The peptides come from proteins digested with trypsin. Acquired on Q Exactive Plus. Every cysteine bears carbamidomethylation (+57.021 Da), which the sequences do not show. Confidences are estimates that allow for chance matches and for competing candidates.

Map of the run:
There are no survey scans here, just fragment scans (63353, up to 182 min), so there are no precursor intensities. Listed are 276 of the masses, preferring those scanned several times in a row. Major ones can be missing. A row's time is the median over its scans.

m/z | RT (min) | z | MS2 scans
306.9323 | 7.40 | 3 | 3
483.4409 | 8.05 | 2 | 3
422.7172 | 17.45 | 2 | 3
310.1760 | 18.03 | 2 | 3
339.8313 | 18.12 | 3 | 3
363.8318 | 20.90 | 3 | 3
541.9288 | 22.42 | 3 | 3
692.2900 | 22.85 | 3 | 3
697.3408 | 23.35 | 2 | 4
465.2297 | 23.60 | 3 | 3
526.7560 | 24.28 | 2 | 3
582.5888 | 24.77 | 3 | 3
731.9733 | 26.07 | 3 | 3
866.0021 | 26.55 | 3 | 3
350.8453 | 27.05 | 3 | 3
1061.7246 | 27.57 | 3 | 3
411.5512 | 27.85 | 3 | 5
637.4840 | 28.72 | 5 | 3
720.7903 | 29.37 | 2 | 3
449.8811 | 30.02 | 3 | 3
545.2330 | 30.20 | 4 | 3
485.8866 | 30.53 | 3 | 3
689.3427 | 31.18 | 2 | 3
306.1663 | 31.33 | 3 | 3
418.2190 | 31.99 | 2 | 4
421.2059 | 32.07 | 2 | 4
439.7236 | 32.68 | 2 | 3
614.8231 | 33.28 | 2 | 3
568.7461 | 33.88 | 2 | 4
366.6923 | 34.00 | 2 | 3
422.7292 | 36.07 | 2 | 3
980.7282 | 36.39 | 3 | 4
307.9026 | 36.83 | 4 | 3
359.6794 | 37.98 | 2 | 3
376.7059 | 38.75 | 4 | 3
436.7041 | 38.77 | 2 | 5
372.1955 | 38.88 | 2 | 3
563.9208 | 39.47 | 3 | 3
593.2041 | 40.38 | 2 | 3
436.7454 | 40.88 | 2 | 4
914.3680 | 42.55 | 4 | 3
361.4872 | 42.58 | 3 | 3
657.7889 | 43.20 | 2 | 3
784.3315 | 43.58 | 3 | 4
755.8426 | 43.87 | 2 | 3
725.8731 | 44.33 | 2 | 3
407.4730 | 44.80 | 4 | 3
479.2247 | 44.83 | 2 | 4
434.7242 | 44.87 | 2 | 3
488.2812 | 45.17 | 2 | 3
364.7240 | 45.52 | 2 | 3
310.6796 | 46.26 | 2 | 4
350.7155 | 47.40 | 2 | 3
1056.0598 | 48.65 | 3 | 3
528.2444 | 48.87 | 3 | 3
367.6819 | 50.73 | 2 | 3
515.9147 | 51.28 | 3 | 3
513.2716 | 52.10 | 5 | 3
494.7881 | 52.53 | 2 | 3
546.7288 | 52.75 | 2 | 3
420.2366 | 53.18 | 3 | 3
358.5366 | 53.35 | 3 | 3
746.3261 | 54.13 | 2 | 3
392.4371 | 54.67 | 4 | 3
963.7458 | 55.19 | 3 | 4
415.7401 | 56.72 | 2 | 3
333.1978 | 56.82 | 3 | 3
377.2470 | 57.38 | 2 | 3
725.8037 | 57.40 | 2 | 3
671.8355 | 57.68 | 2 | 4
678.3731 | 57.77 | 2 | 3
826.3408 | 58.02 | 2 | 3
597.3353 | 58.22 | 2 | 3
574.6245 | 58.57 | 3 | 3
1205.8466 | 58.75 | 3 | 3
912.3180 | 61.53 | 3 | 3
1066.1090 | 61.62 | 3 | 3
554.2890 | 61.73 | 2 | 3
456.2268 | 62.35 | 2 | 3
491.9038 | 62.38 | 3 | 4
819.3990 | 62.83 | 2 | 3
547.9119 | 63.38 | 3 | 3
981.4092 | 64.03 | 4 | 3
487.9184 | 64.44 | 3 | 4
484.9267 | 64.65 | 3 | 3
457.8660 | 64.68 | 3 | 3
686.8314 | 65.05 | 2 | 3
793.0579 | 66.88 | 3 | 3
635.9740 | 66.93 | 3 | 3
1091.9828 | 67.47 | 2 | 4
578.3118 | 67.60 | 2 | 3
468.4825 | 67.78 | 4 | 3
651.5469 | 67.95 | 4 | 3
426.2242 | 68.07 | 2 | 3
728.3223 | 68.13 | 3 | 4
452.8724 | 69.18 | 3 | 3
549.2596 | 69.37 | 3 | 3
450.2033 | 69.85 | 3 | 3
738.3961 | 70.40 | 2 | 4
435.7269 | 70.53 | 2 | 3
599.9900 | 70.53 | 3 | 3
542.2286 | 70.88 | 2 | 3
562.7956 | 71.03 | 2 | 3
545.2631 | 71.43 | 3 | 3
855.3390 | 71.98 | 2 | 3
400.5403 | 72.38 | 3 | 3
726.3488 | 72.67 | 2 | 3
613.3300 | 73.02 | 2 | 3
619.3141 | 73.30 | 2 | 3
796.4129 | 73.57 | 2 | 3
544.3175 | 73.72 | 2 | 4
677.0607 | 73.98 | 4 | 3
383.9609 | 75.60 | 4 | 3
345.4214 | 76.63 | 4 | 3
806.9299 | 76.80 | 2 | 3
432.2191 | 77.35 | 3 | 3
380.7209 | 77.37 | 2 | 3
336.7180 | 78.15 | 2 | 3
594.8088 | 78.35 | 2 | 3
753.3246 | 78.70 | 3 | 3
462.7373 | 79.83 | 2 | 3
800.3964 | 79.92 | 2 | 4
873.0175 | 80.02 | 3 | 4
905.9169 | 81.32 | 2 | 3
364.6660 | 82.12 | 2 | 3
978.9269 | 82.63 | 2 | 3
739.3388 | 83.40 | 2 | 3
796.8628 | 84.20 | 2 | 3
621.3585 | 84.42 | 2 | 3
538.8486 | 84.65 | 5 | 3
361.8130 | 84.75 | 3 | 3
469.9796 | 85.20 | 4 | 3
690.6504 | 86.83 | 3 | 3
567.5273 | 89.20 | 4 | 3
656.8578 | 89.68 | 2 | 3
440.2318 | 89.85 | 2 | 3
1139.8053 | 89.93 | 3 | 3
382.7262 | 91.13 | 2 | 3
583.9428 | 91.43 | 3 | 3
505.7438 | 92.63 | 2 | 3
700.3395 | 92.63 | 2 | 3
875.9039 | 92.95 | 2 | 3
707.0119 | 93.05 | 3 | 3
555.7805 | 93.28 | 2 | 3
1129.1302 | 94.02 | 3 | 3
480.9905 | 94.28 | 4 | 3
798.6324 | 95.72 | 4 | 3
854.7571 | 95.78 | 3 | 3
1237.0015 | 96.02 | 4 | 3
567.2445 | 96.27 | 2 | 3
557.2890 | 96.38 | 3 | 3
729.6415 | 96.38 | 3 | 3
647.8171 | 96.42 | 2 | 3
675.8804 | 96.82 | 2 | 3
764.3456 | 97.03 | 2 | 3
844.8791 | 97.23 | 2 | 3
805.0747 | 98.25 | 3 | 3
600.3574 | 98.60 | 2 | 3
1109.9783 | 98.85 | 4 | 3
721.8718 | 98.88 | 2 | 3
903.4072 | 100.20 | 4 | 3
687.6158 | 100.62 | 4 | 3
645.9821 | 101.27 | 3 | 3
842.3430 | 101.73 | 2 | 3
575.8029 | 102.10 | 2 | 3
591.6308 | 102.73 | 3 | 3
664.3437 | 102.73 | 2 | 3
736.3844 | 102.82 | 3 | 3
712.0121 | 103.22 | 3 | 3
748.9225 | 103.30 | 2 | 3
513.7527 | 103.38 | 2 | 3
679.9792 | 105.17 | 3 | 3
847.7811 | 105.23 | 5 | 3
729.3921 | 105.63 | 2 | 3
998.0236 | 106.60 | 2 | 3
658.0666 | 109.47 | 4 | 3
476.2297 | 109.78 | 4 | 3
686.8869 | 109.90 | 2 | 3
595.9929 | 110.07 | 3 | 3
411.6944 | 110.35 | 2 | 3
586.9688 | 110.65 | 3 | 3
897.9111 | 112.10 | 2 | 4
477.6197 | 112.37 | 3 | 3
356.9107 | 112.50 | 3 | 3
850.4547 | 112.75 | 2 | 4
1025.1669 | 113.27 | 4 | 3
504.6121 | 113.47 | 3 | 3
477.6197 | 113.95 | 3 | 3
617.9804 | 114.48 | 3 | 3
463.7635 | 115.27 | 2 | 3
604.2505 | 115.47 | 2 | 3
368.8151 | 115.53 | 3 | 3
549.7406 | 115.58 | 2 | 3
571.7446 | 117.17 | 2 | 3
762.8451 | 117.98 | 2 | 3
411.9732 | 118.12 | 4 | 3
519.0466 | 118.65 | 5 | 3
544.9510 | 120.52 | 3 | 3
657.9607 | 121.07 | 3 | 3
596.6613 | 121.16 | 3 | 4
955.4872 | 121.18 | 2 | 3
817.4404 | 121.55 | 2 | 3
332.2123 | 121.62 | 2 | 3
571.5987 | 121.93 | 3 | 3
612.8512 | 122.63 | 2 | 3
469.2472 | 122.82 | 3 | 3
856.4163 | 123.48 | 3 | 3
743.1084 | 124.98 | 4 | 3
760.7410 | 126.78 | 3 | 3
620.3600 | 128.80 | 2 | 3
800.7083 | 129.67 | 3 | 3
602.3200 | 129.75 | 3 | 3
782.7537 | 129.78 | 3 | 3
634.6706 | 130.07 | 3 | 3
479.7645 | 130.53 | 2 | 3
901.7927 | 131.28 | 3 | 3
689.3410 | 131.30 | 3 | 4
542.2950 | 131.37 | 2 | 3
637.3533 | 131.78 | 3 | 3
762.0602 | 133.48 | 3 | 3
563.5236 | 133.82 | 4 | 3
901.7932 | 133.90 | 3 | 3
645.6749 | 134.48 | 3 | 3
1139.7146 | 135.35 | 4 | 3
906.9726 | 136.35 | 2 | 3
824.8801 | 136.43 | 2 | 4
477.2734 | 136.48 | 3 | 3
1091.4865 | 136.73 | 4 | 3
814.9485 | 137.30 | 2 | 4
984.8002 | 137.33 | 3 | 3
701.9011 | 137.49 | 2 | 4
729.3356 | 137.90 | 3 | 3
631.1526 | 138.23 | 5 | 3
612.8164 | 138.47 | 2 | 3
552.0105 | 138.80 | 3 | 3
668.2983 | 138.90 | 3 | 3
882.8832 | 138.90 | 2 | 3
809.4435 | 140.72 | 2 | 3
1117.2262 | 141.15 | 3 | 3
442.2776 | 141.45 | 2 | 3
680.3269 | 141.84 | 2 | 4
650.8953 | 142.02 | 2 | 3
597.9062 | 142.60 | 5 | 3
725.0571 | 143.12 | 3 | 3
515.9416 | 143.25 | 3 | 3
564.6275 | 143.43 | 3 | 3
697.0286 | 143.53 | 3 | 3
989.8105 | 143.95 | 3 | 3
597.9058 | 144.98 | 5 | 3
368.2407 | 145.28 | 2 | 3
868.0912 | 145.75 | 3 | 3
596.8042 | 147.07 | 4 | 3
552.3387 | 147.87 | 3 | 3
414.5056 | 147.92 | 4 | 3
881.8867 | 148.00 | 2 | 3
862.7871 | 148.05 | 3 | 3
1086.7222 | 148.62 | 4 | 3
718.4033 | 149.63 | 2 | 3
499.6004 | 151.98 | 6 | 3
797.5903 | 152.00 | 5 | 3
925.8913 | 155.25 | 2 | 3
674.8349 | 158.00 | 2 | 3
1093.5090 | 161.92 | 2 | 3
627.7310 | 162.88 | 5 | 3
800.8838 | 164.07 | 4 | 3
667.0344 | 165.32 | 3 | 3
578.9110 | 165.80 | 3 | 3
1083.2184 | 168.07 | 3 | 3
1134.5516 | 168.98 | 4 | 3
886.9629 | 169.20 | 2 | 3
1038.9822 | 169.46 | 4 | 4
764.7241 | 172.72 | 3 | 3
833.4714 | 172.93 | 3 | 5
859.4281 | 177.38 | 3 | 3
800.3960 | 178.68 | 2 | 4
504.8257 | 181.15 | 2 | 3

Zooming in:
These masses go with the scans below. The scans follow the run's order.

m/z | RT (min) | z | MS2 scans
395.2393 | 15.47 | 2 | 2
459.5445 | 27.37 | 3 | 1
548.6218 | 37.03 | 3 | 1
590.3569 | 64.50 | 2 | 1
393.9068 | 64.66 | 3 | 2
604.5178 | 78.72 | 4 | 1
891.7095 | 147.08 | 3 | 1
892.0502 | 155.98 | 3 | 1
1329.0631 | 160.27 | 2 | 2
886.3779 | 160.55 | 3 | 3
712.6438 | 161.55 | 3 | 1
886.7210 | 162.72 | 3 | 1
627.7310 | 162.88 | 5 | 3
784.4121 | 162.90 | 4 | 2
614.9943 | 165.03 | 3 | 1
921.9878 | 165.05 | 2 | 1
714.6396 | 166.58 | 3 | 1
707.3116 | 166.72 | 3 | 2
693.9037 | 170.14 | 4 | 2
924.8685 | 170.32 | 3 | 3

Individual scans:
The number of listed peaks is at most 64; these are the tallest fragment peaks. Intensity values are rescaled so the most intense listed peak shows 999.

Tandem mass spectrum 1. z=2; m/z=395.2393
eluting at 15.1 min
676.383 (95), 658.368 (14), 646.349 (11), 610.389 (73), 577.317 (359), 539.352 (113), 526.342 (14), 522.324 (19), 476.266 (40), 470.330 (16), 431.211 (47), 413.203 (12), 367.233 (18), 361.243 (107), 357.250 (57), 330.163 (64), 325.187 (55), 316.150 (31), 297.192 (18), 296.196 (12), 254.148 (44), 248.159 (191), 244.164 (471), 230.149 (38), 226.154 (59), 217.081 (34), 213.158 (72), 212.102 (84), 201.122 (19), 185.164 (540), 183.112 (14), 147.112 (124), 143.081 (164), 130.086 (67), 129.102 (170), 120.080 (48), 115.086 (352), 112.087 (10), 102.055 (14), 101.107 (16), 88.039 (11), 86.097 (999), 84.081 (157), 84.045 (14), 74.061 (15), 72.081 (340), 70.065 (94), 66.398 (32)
Ion assignments: 147.112 y1 +K, 248.159 y2 +T, 361.243 y3 +L, 476.266 y4 +D, 577.317 y5 +T, 676.383 y6 +V, 213.158 b2 +LV, 129.102 y1-H2O, 130.086 y1-NH3, 230.149 y2-H2O, 658.368 y6-H2O, 296.196 b3-H2O, 185.164 a2, 183.112 int(VT-H2O), 201.122 int(VT), 217.081 int(TD), 316.150 int(VTD), 330.163 int(TDL), 431.211 int(TDLT), 72.081 imm. V, 74.061 imm. T, 84.081 imm. K-NH3, 86.097 imm. L/I, 88.039 imm. D, 101.107 imm. K
Best match: LVTDLTK [high]

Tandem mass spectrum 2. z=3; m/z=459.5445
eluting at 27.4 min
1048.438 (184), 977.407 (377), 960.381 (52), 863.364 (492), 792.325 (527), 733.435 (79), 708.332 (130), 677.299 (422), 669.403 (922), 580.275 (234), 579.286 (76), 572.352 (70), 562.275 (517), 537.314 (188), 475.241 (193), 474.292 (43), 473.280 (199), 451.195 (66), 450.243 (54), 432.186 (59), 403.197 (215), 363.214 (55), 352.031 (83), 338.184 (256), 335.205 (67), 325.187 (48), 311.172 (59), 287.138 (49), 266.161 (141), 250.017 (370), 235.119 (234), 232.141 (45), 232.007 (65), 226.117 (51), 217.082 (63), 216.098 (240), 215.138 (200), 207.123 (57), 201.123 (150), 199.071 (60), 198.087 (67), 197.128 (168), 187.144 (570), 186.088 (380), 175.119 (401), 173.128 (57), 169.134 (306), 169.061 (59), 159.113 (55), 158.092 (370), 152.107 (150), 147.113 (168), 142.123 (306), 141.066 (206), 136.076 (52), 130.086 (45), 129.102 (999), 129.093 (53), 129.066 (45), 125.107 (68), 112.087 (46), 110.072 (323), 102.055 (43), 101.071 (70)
Ion assignments: 175.119 y1 +R, 338.184 y2 +Y, 475.241 y3 +H, 562.275 y4 +S, 677.299 y5 +D, 792.325 y6 +D, 863.364 y7 +A, 432.186 y7^2, 977.407 y8 +N, 1048.438 y9 +A, 215.138 b2 +LT, 158.092 y1-NH3, 960.381 y8-NH3, 197.128 b2-H2O, 311.172 b3-H2O, 187.144 a2, 186.088 int(NA), 198.087 int(TN-H2O), 216.098 int(TN), 110.072 imm. H, 112.087 imm. R-NH3, 136.076 imm. Y
Best match: LTNANADDSHYR [very high]

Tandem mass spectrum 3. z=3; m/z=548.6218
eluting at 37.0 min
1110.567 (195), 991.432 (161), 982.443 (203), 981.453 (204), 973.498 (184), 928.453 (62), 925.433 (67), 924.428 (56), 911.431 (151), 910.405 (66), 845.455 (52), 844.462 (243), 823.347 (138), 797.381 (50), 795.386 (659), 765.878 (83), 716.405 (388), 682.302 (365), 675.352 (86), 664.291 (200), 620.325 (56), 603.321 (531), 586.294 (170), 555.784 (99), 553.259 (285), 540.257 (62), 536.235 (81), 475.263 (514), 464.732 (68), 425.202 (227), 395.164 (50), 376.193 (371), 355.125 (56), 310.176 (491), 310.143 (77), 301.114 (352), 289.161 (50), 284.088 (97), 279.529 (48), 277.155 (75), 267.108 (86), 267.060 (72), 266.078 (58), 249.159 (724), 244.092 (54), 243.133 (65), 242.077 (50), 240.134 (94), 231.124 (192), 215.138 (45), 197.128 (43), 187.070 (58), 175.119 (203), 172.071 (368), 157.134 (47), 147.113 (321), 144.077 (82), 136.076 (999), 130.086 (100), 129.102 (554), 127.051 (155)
Ion assignments: 175.119 y1 +R, 289.161 y2 +N, 376.193 y3 +S, 475.263 y4 +V, 603.321 y5 +Q, 716.405 y6 +I, 844.462 y7 +Q, 973.498 y8 +E, 1110.567 y9 +H, 555.784 y9^2, 765.878 y12^2 +YEK, 277.155 b2 +LY, 928.453 b7, 464.732 b7^2, 586.294 y5-NH3, 675.352 y11-H2O^2, 911.431 b7-NH3, 249.159 a2, 267.108 int(HE), 136.076 imm. Y
Best match: LYEKHEQIQVSNR [very high]

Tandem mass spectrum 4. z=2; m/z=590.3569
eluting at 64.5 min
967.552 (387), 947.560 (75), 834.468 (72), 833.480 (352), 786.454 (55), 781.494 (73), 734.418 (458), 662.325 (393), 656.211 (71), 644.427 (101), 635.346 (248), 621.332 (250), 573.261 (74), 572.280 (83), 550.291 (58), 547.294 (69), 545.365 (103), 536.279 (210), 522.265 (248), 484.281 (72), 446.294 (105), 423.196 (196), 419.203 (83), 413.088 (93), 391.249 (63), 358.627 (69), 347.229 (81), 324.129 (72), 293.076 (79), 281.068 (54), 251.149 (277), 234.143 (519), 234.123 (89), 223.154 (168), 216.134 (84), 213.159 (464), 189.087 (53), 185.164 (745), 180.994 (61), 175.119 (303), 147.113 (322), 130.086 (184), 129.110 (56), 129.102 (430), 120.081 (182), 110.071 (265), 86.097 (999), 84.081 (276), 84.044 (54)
Ion assignments: 147.113 y1 +K, 234.143 y2 +S, 347.229 y3 +I, 446.294 y4 +V, 545.365 y5 +V, 644.427 y6 +V, 781.494 y7 +H, 391.249 y7^2, 967.552 y9 +AD, 484.281 y9^2, 213.159 b2 +LV, 536.279 b5 +ADH, 635.346 b6 +V, 734.418 b7 +V, 833.480 b8 +V, 129.102 y1-H2O, 130.086 y1-NH3, 216.134 y2-H2O, 185.164 a2, 324.129 int(ADH), 423.196 int(VADH), 84.081 imm. K-NH3, 86.097 imm. L/I, 110.071 imm. H
Best match: LVADHVVVISK [very high]

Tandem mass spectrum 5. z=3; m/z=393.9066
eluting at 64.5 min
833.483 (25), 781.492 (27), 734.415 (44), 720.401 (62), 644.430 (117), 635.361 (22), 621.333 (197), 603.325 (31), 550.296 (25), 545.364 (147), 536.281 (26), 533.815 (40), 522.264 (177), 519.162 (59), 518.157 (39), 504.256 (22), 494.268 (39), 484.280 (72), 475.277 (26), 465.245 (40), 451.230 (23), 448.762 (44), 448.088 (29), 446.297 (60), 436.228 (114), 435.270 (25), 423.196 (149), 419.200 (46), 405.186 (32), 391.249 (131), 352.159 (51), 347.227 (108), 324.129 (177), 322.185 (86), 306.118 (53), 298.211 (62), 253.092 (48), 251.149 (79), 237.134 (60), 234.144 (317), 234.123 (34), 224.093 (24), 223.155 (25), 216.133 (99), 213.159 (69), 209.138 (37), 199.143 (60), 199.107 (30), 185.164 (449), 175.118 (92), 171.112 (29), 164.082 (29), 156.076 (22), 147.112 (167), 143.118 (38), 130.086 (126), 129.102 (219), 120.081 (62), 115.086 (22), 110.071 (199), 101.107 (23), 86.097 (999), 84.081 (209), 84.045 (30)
The same neutral mass as scan 4, at another charge and at about the same time. Recurring here: that scan's y2, y3, y4, y5, y6, y7, y7^2 and y9^2.
Ion assignments: 147.112 y1 +K, 234.144 y2 +S, 347.227 y3 +I, 446.297 y4 +V, 545.364 y5 +V, 644.430 y6 +V, 781.492 y7 +H, 391.249 y7^2, 448.762 y8^2 +D, 484.280 y9^2 +A, 533.815 y10^2 +V, 213.159 b2 +LV, 536.281 b5 +ADH, 734.415 b7 +VV, 833.483 b8 +V, 129.102 y1-H2O, 130.086 y1-NH3, 216.133 y2-H2O, 475.277 y9-H2O^2, 185.164 a2, 143.118 int(VA-CO), 171.112 int(VA), 199.143 int(VV), 209.138 int(HV-CO), 237.134 int(HV), 253.092 int(DH), 298.211 int(VVV), 324.129 int(ADH), 352.159 int(DHV), 423.196 int(VADH), 435.270 int(HVVV), 451.230 int(DHVV), 84.081 imm. K-NH3, 86.097 imm. L/I, 101.107 imm. K, 110.071 imm. H
Best match: LVADHVVVISK [very high]

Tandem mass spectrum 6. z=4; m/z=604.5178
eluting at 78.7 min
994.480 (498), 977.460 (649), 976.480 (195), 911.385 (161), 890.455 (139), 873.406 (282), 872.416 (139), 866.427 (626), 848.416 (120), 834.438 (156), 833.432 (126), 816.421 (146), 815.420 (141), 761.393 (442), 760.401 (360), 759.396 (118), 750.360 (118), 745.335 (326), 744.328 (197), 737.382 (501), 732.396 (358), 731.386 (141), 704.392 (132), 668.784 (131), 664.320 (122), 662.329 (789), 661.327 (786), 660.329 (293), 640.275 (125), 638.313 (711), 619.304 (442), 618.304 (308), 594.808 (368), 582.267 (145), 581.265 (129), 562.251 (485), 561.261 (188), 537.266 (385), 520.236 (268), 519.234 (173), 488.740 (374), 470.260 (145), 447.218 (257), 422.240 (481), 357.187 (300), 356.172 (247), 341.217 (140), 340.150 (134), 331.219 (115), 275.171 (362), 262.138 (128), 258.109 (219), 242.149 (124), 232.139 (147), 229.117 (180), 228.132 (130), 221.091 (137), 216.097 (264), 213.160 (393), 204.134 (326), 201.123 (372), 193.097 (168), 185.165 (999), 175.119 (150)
Ion assignments: 175.119 y1 +R, 331.219 y2 +R, 640.275 y10^2, 668.784 y11^2 +G, 911.385 y15^2, 229.117 b2 +VE, 201.123 a2
Best match: VEVEHNGQWGTVCDDGWDRR [high]

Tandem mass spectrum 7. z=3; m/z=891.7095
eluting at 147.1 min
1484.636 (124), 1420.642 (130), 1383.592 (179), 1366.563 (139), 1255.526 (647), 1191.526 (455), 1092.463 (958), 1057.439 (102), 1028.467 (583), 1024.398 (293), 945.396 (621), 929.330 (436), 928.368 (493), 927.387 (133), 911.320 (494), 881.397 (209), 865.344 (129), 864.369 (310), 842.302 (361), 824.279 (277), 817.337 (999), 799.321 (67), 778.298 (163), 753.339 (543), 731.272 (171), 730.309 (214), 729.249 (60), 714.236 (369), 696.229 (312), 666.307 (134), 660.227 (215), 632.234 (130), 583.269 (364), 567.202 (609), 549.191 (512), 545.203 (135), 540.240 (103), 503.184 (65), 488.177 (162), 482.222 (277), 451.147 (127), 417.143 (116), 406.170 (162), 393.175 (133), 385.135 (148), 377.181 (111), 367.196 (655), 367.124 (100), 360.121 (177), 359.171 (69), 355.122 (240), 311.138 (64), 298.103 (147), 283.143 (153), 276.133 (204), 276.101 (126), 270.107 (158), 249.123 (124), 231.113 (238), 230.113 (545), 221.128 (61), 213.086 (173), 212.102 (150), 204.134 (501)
Ion assignments: 204.134 y2 +GK, 367.196 y3 +Y, 482.222 y4 +D, 583.269 y5 +T, 730.309 y6 +M[Oxidation], 817.337 y7 +S, 945.396 y8 +Q, 1092.463 y9 +F, 1255.526 y10 +Y, 1383.592 y11 +Q, 1484.636 y12 +T, 298.103 b3 +[Gln->pyro-Glu]-QAD, 355.122 b4 +G, 567.202 b6 +PD, 714.236 b7 +M[Oxidation], 842.302 b8 +Q, 929.330 b9 +S, 666.307 y6-CH4SO, 753.339 y7-CH4SO, 799.321 y7-H2O, 881.397 y8-CH4SO, 927.387 y8-H2O, 928.368 y8-NH3, 1028.467 y9-CH4SO, 1191.526 y10-CH4SO, 1366.563 y11-NH3, 1420.642 y12-CH4SO, 549.191 b6-H2O, 696.229 b7-H2O, 778.298 b8-CH4SO, 824.279 b8-H2O, 911.320 b9-H2O, 1024.398 b10-H2O, 270.107 a3, 212.102 int(TQ-H2O), 213.086 int(PD), 221.128 int(FT-CO), 230.113 int(TQ), 231.113 int(FT-H2O), 249.123 int(FT), 276.101 int(M[Oxidation]Q), 276.133 int(FQ), 283.143 int(YF-CO), 311.138 int(YF), 359.171 int(FTQ-H2O), 360.121 int(PDM[Oxidation]), 377.181 int(FTQ), 385.135 int(DGPD), 393.175 int(TQY), 417.143 int(GPDM[Oxidation]), 451.147 int(SM[Oxidation]TD), 488.177 int(PDM[Oxidation]Q), 540.240 int(FTQY)
Best match: [Gln->pyro-Glu]-QADGPDM[Oxidation]QSLFTQYFQSM[Oxidation]TDYGK [very high]

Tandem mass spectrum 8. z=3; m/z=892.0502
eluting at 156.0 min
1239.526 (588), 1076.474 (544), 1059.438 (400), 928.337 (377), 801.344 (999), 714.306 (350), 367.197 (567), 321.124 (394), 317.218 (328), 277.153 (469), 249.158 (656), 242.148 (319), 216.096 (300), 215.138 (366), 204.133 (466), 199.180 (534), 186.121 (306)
Ion assignments: 204.133 y2 +GK, 367.197 y3 +Y, 714.306 y6 +MTD, 801.344 y7 +S, 1076.474 y9 +FQ, 1239.526 y10 +Y, 1059.438 b10, 186.121 y2-H2O, 928.337 b9-H2O, 216.096 int(QS)
Best match: QADGPDM[Oxidation]QSLFTQYFQSMTDYGK [high]

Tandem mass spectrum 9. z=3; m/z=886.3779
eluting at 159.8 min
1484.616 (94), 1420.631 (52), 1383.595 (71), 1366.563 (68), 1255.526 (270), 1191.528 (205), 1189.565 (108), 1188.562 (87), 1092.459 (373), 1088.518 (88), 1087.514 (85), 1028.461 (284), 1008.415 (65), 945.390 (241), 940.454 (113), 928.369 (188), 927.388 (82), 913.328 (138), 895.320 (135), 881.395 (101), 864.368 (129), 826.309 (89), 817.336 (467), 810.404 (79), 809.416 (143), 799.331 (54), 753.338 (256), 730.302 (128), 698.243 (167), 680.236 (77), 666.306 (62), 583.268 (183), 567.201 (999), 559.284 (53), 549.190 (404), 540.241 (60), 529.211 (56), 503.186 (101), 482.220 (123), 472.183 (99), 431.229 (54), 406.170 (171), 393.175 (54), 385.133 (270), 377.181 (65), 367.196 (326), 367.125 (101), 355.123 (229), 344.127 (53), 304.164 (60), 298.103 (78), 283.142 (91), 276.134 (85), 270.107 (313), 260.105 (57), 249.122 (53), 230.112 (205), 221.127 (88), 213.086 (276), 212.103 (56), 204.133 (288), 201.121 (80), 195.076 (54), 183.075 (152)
Against scan 7, this peptide measures about 15.99 Da lighter. Shared peaks include scan 7's y5, y6, y7, y8, y9, y10, y11 and y12. Shifted by that mass: scan 7's b7 to 698.243, b8 to 826.309, b9 to 913.328.
Ion assignments: 204.133 y2 +GK, 367.196 y3 +Y, 482.220 y4 +D, 583.268 y5 +T, 730.302 y6 +M[Oxidation], 817.336 y7 +S, 945.390 y8 +Q, 1092.459 y9 +F, 1255.526 y10 +Y, 1383.595 y11 +Q, 1484.616 y12 +T, 183.075 b2 +[Gln->pyro-Glu]-QA, 298.103 b3 +D, 355.123 b4 +G, 567.201 b6 +PD, 698.243 b7 +M, 826.309 b8 +Q, 913.328 b9 +S, 666.306 y6-CH4SO, 753.338 y7-CH4SO, 799.331 y7-H2O, 881.395 y8-CH4SO, 927.388 y8-H2O, 928.369 y8-NH3, 1028.461 y9-CH4SO, 1191.528 y10-CH4SO, 1366.563 y11-NH3, 1420.631 y12-CH4SO, 864.368 y14-NH3^2, 549.190 b6-H2O, 680.236 b7-H2O, 895.320 b9-H2O, 1008.415 b10-H2O, 270.107 a3, 201.121 int(SL), 212.103 int(TQ-H2O), 213.086 int(PD), 221.127 int(FT-CO), 230.112 int(TQ), 249.122 int(FT), 260.105 int(MQ), 276.134 int(FQ), 344.127 int(PDM), 377.181 int(FTQ), 385.133 int(DGPD), 393.175 int(TQY), 472.183 int(PDMQ), 540.241 int(FTQY)
Best match: [Gln->pyro-Glu]-QADGPDMQSLFTQYFQSM[Oxidation]TDYGK [very high]

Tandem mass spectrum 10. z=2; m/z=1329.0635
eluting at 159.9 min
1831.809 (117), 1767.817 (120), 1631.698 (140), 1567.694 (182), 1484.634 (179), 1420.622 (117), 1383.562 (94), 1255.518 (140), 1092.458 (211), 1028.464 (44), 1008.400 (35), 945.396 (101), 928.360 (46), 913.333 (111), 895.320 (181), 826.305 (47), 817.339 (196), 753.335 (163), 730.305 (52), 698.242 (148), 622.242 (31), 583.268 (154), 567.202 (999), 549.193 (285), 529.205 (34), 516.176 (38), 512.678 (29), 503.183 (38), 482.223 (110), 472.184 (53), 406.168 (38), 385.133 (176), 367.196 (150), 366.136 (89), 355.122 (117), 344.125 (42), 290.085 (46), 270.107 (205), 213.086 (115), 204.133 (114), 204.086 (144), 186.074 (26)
Same neutral mass as scan 9, in a different charge state and at about the same time. Recurring here: scan 9's y4, y5, y6, y7, y8, y9, y10 and y12.
Ion assignments: 204.133 y2 +GK, 367.196 y3 +Y, 482.223 y4 +D, 583.268 y5 +T, 730.305 y6 +M[Oxidation], 817.339 y7 +S, 945.396 y8 +Q, 1092.458 y9 +F, 1255.518 y10 +Y, 1383.562 y11 +Q, 1484.634 y12 +T, 1631.698 y13 +F, 1831.809 y15 +SL, 355.122 b4, 567.202 b6 +PD, 698.242 b7 +M, 826.305 b8 +Q, 913.333 b9 +S, 753.335 y7-CH4SO, 928.360 y8-NH3, 1028.464 y9-CH4SO, 1567.694 y13-CH4SO, 1767.817 y15-CH4SO, 549.193 b6-H2O, 895.320 b9-H2O, 1008.400 b10-H2O, 270.107 a3, 213.086 int(PD), 344.125 int(PDM), 385.133 int(DGPD), 472.184 int(PDMQ)
Best match: [Gln->pyro-Glu]-QADGPDMQSLFTQYFQSM[Oxidation]TDYGK [very high]

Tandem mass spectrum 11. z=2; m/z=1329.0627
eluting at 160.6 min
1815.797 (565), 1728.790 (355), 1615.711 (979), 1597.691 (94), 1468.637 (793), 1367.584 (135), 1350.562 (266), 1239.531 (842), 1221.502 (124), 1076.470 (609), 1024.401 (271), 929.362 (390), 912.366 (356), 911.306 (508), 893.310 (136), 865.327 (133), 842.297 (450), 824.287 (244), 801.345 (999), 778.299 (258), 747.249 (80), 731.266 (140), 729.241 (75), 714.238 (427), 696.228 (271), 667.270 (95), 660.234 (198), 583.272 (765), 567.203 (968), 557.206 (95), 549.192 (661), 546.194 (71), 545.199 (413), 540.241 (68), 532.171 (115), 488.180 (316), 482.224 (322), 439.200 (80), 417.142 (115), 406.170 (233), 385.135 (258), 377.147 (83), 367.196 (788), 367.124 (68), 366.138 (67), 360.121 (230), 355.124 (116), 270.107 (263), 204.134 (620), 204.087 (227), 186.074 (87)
Same neutral mass as scan 9, at another charge. A modification may sit on another residue here, which would move the fragments between the two sites. The peaks in common include scan 9's b4, b6, y2, y3, y4 and y5.
Ion assignments: 204.134 y2 +GK, 367.196 y3 +Y, 482.224 y4 +D, 583.272 y5 +T, 801.345 y7 +SM, 1076.470 y9 +FQ, 1239.531 y10 +Y, 1367.584 y11 +Q, 1468.637 y12 +T, 1615.711 y13 +F, 1728.790 y14 +L, 355.124 b4, 567.203 b6 +PD, 714.238 b7 +M[Oxidation], 842.297 b8 +Q, 912.366 y8-NH3, 1350.562 y11-NH3, 1597.691 y13-H2O, 549.192 b6-H2O, 696.228 b7-H2O, 778.299 b8-CH4SO, 824.287 b8-H2O, 865.327 b9-CH4SO, 1024.401 b10-H2O, 270.107 a3, 360.121 int(PDM[Oxidation]), 385.135 int(DGPD), 417.142 int(GPDM[Oxidation]), 439.200 int(QYF), 488.180 int(PDM[Oxidation]Q), 540.241 int(FTQY)
Best match: [Gln->pyro-Glu]-QADGPDM[Oxidation]QSLFTQYFQSMTDYGK [very high]

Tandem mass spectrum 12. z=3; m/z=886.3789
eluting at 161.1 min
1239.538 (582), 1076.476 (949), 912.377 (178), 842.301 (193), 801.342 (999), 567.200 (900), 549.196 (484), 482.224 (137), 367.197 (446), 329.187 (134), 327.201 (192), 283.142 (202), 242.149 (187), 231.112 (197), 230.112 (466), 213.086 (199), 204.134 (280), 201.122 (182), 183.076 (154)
The same neutral mass as scan 10, at another charge. A modification may sit on another residue here, which would move the fragments between the two sites. Recurring here: that scan's b6, y2, y3 and y4.
Ion assignments: 204.134 y2 +GK, 367.197 y3 +Y, 482.224 y4 +D, 801.342 y7 +SMT, 1076.476 y9 +FQ, 1239.538 y10 +Y, 183.076 b2 +[Gln->pyro-Glu]-QA, 567.200 b6, 842.301 b8 +M[Oxidation]Q, 912.377 y8-NH3, 549.196 b6-H2O, 201.122 int(SL), 213.086 int(PD), 230.112 int(TQ)
Best match: [Gln->pyro-Glu]-QADGPDM[Oxidation]QSLFTQYFQSMTDYGK [high]

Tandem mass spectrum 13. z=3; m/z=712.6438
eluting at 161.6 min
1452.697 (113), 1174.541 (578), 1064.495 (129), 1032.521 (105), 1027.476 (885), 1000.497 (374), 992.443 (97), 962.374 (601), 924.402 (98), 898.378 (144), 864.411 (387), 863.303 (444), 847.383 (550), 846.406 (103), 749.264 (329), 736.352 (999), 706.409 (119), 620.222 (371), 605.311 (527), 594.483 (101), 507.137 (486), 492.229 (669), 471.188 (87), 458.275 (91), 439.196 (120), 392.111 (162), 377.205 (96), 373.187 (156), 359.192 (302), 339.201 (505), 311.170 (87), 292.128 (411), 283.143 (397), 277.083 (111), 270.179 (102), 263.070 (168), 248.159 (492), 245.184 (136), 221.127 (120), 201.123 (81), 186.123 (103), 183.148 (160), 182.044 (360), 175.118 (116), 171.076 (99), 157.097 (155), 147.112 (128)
Ion assignments: 147.112 y1 +K, 248.159 y2 +T, 377.205 y3 +E, 492.229 y4 +D, 605.311 y5 +I, 736.352 y6 +M, 864.411 y7 +Q, 1027.476 y8 +Y, 1174.541 y9 +F, 263.070 b2 +DM[Oxidation], 392.111 b3 +E, 507.137 b4 +D, 620.222 b5 +L, 749.264 b6 +E, 863.303 b7 +N, 962.374 b8 +V, 359.192 y3-H2O, 846.406 y7-H2O, 847.383 y7-NH3, 898.378 b8-CH4SO, 277.083 int(M[Oxidation]E), 292.128 int(YQ), 373.187 int(QMI), 439.196 int(FYQ)
Best match: DM[Oxidation]EDLENVFYQMIDETK [very high]

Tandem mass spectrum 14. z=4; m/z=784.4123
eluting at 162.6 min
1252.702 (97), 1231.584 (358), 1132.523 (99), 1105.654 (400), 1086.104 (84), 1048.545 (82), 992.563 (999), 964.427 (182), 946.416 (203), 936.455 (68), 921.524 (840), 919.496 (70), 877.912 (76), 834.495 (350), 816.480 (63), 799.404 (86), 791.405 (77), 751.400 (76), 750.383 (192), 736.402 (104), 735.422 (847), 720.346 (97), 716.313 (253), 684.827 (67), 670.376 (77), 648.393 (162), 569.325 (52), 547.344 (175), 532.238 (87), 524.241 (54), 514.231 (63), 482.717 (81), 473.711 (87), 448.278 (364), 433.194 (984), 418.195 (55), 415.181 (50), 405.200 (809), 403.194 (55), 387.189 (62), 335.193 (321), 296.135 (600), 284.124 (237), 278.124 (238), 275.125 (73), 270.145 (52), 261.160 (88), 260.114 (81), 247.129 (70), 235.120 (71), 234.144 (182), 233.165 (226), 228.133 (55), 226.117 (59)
Ion assignments: 234.144 y2 +SK, 335.193 y3 +T, 448.278 y4 +L, 547.344 y5 +V, 648.393 y6 +T, 735.422 y7 +S, 834.495 y8 +V, 921.524 y9 +S, 992.563 y10 +A, 1105.654 y11 +L, 1252.702 y12 +F, 1086.104 y21^2, 296.135 b3 +ASH, 433.194 b4 +H, 716.313 b7 +PAD, 964.427 b9 +FT, 482.717 b9^2, 1132.523 b11 +PA, 1231.584 b12 +V, 684.827 b13^2 +H, 720.346 b14^2 +A, 877.912 b17^2 +SLD, 816.480 y8-H2O, 278.124 b3-H2O, 415.181 b4-H2O, 946.416 b9-H2O, 473.711 b9-H2O^2, 405.200 a4, 233.165 int(FL-CO), 235.120 int(HP), 247.129 int(HH-CO), 261.160 int(FL), 270.145 int(TPA), 275.125 int(HH), 284.124 int(PAD), 387.189 int(ASLD), 532.238 int(PADFT)
Best match: ASHHPADFTPAVHASLDKFLASVSTVLTSK [low] / ASHHPADFTPAVHASLDKFIASVSTVLTSK [low]
I/L variants: identical fragment masses.

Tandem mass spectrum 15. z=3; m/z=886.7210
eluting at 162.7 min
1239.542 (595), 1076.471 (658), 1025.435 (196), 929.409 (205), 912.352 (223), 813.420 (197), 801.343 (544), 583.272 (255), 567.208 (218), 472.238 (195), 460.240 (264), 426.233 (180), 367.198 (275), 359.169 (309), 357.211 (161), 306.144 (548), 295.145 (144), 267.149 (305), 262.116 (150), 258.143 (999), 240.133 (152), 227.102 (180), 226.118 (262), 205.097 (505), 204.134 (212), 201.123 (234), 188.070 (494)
Compared with scan 8, the neutral mass is about 15.99 Da lighter. Shared peaks include that scan's y2, y3, y7, y9 and y10.
Ion assignments: 204.134 y2 +GK, 367.198 y3 +Y, 583.272 y5 +TD, 801.343 y7 +SM, 929.409 y8 +Q, 1076.471 y9 +F, 1239.542 y10 +Y, 567.208 b6-NH3, 912.352 b9-H2O, 1025.435 b10-H2O
Best match: QADGPDMQSLFTQYFQSMTDYGK [high]

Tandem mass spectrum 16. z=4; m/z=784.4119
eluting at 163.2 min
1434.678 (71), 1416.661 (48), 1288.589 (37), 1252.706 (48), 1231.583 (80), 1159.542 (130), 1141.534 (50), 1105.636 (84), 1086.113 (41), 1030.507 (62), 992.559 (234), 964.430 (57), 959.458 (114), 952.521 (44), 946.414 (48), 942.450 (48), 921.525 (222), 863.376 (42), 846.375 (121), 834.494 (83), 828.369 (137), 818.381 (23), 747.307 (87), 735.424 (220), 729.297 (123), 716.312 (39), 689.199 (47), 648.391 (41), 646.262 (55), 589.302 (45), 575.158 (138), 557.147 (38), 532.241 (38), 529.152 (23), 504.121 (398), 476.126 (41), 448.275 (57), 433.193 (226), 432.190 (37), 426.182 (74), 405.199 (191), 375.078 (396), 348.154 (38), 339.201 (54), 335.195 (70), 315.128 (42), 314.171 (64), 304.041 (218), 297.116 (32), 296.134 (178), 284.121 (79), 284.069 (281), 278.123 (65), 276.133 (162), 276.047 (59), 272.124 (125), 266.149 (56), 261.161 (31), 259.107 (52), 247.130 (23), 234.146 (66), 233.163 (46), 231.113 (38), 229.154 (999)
Ion assignments: 234.146 y2 +SK, 335.195 y3 +T, 448.275 y4 +L, 648.391 y6 +TV, 735.424 y7 +S, 834.494 y8 +V, 921.525 y9 +S, 992.559 y10 +A, 1105.636 y11 +L, 1252.706 y12 +F, 952.521 y18^2, 1086.113 y21^2 +PAV, 296.134 b3 +ASH, 433.193 b4 +H, 716.312 b7 +PAD, 863.376 b8 +F, 432.190 b8^2, 964.430 b9 +T, 1231.583 b12 +PAV, 278.123 b3-H2O, 946.414 b9-H2O, 405.199 a4, 284.121 int(PAD), 532.241 int(PADFT)
Best match: ASHHPADFTPAVHASLDKFLASVSTVLTSK [low] / ASHHPADFTPAVHASLDKFIASVSTVLTSK [low]
I/L variants: identical fragment masses.

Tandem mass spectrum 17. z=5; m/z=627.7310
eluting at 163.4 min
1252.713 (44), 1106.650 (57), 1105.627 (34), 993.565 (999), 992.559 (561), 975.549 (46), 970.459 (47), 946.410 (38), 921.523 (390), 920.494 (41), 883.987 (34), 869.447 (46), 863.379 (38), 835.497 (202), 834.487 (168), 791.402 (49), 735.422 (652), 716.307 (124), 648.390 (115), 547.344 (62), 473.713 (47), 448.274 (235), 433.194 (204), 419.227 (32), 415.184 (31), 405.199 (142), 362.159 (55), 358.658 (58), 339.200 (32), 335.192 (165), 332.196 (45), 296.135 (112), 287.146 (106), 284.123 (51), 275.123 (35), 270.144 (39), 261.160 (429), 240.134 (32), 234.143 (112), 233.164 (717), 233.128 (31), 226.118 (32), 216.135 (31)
Ion assignments: 234.143 y2 +SK, 335.192 y3 +T, 448.274 y4 +L, 547.344 y5 +V, 648.390 y6 +T, 735.422 y7 +S, 834.487 y8 +V, 921.523 y9 +S, 992.559 y10 +A, 1252.713 y12 +FL, 883.987 y17^2, 296.135 b3 +ASH, 433.194 b4 +H, 716.307 b7 +PAD, 358.658 b7^2, 863.379 b8 +F, 216.135 y2-H2O, 415.184 b4-H2O, 946.410 b9-H2O, 473.713 b9-H2O^2, 405.199 a4, 233.164 int(FL-CO), 261.160 int(FL), 270.144 int(TPA), 275.123 int(HH), 284.123 int(PAD), 332.196 int(FLA), 419.227 int(FLAS)
Best match: ASHHPADFTPAVHASLDKFLASVSTVLTSK [low] / ASHHPADFTPAVHASLDKFIASVSTVLTSK [low]
I/L variants: identical fragment masses.

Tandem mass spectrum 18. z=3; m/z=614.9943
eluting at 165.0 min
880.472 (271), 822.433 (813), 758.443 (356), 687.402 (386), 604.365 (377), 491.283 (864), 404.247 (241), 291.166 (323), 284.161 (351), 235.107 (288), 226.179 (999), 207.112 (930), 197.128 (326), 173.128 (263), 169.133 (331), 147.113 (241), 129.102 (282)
Ion assignments: 147.113 y1 +K, 291.166 y3 +GS, 404.247 y4 +L, 491.283 y5 +S, 604.365 y6 +L, 822.433 y8 +AM[Oxidation], 235.107 b2 +FS, 129.102 y1-H2O, 687.402 y7-CH4SO, 758.443 y8-CH4SO, 207.112 a2, 169.133 int(PV-CO), 197.128 int(PV), 284.161 int(SPV)
Best match: FSPVSIATAFAM[Oxidation]LSLGSK [high]

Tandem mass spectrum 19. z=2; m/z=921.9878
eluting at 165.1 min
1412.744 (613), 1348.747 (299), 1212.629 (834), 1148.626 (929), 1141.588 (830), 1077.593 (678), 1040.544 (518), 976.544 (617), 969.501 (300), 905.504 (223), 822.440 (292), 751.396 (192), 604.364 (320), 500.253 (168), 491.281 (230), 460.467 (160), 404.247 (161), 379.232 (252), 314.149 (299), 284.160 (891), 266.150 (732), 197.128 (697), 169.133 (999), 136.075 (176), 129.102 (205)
The same neutral mass as scan 18, at another charge and at about the same time. The peaks in common include scan 18's y4, y5, y6 and y8.
Ion assignments: 404.247 y4, 491.281 y5 +S, 604.364 y6 +L, 751.396 y7 +M[Oxidation], 822.440 y8 +A, 969.501 y9 +F, 1040.544 y10 +A, 1141.588 y11 +T, 1212.629 y12 +A, 1412.744 y14 +SI, 129.102 y1-H2O, 905.504 y9-CH4SO, 976.544 y10-CH4SO, 1077.593 y11-CH4SO, 1148.626 y12-CH4SO, 1348.747 y14-CH4SO, 314.149 b3-H2O, 500.253 b5-H2O, 169.133 int(PV-CO), 197.128 int(PV), 266.150 int(SPV-H2O), 284.160 int(SPV)
Best match: FSPVSIATAFAM[Oxidation]LSLGSK [very high]

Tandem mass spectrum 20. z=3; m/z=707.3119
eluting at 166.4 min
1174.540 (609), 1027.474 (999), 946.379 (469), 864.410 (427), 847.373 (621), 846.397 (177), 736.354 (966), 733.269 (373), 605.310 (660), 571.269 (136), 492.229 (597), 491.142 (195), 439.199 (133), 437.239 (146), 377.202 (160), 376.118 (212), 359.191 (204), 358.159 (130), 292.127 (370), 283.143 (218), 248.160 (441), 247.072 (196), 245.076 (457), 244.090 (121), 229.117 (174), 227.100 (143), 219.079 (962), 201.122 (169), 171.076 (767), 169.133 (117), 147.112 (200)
Against scan 13, the neutral mass is about 16.00 Da lighter. The peaks in common include that scan's y2, y3, y4, y5, y6, y7, y8 and y9. Moved by the same mass: scan 13's b2 to 247.072, b3 to 376.118, b4 to 491.142, b6 to 733.269, b8 to 946.379.
Ion assignments: 147.112 y1 +K, 248.160 y2 +T, 377.202 y3 +E, 492.229 y4 +D, 605.310 y5 +I, 736.354 y6 +M, 864.410 y7 +Q, 1027.474 y8 +Y, 1174.540 y9 +F, 247.072 b2 +DM, 376.118 b3 +E, 491.142 b4 +D, 733.269 b6 +LE, 946.379 b8 +NV, 359.191 y3-H2O, 846.397 y7-H2O, 219.079 a2, 201.122 int(DL-CO), 229.117 int(DL), 244.090 int(EN), 245.076 int(ED), 292.127 int(YQ), 358.159 int(EDL), 439.199 int(FYQ)
Best match: DMEDLENVFYQMIDETK [very high]

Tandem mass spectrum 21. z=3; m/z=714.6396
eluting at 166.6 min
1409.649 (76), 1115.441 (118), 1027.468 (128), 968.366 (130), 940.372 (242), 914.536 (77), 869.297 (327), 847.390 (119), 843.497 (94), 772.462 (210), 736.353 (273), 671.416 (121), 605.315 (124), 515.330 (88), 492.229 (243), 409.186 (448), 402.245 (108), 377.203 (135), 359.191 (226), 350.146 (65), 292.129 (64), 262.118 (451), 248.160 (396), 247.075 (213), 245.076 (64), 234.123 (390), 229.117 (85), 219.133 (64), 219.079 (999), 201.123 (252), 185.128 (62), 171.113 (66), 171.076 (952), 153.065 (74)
Compared with scan 20, this peptide measures about 21.98 Da heavier. The peaks in common include that scan's b2, y2, y3, y4, y5, y6 and y8. Moved by the same mass: scan 20's b8 to 968.366.
Ion assignments: 248.160 y2 +TK, 377.203 y3 +E, 492.229 y4 +D, 605.315 y5 +I, 736.353 y6 +M, 1027.468 y8 +YQ, 247.075 b2 +DM, 869.297 b7, 968.366 b8 +V, 1115.441 b9 +F, 359.191 y3-H2O, 847.390 y7-NH3, 219.079 a2, 940.372 a8, 201.123 int(DL-CO), 229.117 int(DL), 245.076 int(DE), 292.129 int(YQ)
Best match: DMEDLENVFYQMIDETK with a sodium ion in place of a proton (+21.982 Da); the site is not settled [high]

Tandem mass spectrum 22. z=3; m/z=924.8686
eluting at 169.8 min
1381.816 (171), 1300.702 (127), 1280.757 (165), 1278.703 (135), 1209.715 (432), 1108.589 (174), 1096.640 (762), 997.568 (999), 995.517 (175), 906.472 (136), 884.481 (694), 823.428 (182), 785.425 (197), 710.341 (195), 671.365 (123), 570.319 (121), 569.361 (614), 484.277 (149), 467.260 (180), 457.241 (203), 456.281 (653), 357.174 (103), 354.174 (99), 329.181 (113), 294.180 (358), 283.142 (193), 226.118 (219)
Ion assignments: 294.180 y2 +FK, 457.241 y3 +Y, 570.319 y4 +I, 671.365 y5 +T, 785.425 y6 +N, 884.481 y7 +V, 997.568 y8 +L, 1096.640 y9 +V, 1209.715 y10 +L, 1280.757 y11 +A, 1381.816 y12 +T, 456.281 b4, 569.361 b5 +I, 1278.703 b12, 226.118 int(PQ), 329.181 int(NTI), 354.174 int(PQGA), 357.174 int(INE), 467.260 int(PQGAI)
Best match: IKDVIPQGAINELTALVLVNTIYFK [very high]

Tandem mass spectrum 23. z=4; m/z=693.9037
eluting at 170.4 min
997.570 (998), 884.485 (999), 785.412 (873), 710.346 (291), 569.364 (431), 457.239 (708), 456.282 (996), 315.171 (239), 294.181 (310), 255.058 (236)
The same neutral mass as scan 22, in a different charge state. The peaks in common include that scan's b4, b5, y2, y3, y6, y7 and y8.
Ion assignments: 294.181 y2 +FK, 457.239 y3 +Y, 785.412 y6 +NTI, 884.485 y7 +V, 997.570 y8 +L, 456.282 b4, 569.364 b5 +I
Best match: IKDVIPQGAINELTALVLVNTIYFK [high]

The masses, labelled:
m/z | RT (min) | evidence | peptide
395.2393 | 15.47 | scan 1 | LVTDLTK
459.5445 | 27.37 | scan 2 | LTNANADDSHYR
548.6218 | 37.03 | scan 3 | LYEKHEQIQVSNR
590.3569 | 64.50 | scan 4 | LVADHVVVISK
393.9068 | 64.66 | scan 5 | LVADHVVVISK
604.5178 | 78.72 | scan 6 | VEVEHNGQWGTVCDDGWDRR
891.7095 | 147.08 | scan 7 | [Gln->pyro-Glu]-QADGPDM[Oxidation]QSLFTQYFQSM[Oxidation]TDYGK
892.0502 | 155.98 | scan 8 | QADGPDM[Oxidation]QSLFTQYFQSMTDYGK
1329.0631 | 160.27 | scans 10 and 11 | [Gln->pyro-Glu]-QADGPDMQSLFTQYFQSM[Oxidation]TDYGK
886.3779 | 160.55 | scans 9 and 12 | [Gln->pyro-Glu]-QADGPDMQSLFTQYFQSM[Oxidation]TDYGK
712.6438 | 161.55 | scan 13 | DM[Oxidation]EDLENVFYQMIDETK
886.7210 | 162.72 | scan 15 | QADGPDMQSLFTQYFQSMTDYGK
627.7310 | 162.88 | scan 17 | ASHHPADFTPAVHASLDKFLASVSTVLTSK (I or L uncertain)
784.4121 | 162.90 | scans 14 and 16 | ASHHPADFTPAVHASLDKFLASVSTVLTSK (I or L uncertain)
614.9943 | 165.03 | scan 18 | FSPVSIATAFAM[Oxidation]LSLGSK
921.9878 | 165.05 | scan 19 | FSPVSIATAFAM[Oxidation]LSLGSK
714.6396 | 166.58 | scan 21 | DMEDLENVFYQMIDETK and a sodium ion in place of a proton (+21.982 Da), position not fixed by the fragments
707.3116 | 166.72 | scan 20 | DMEDLENVFYQMIDETK
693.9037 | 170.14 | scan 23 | IKDVIPQGAINELTALVLVNTIYFK
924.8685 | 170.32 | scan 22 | IKDVIPQGAINELTALVLVNTIYFK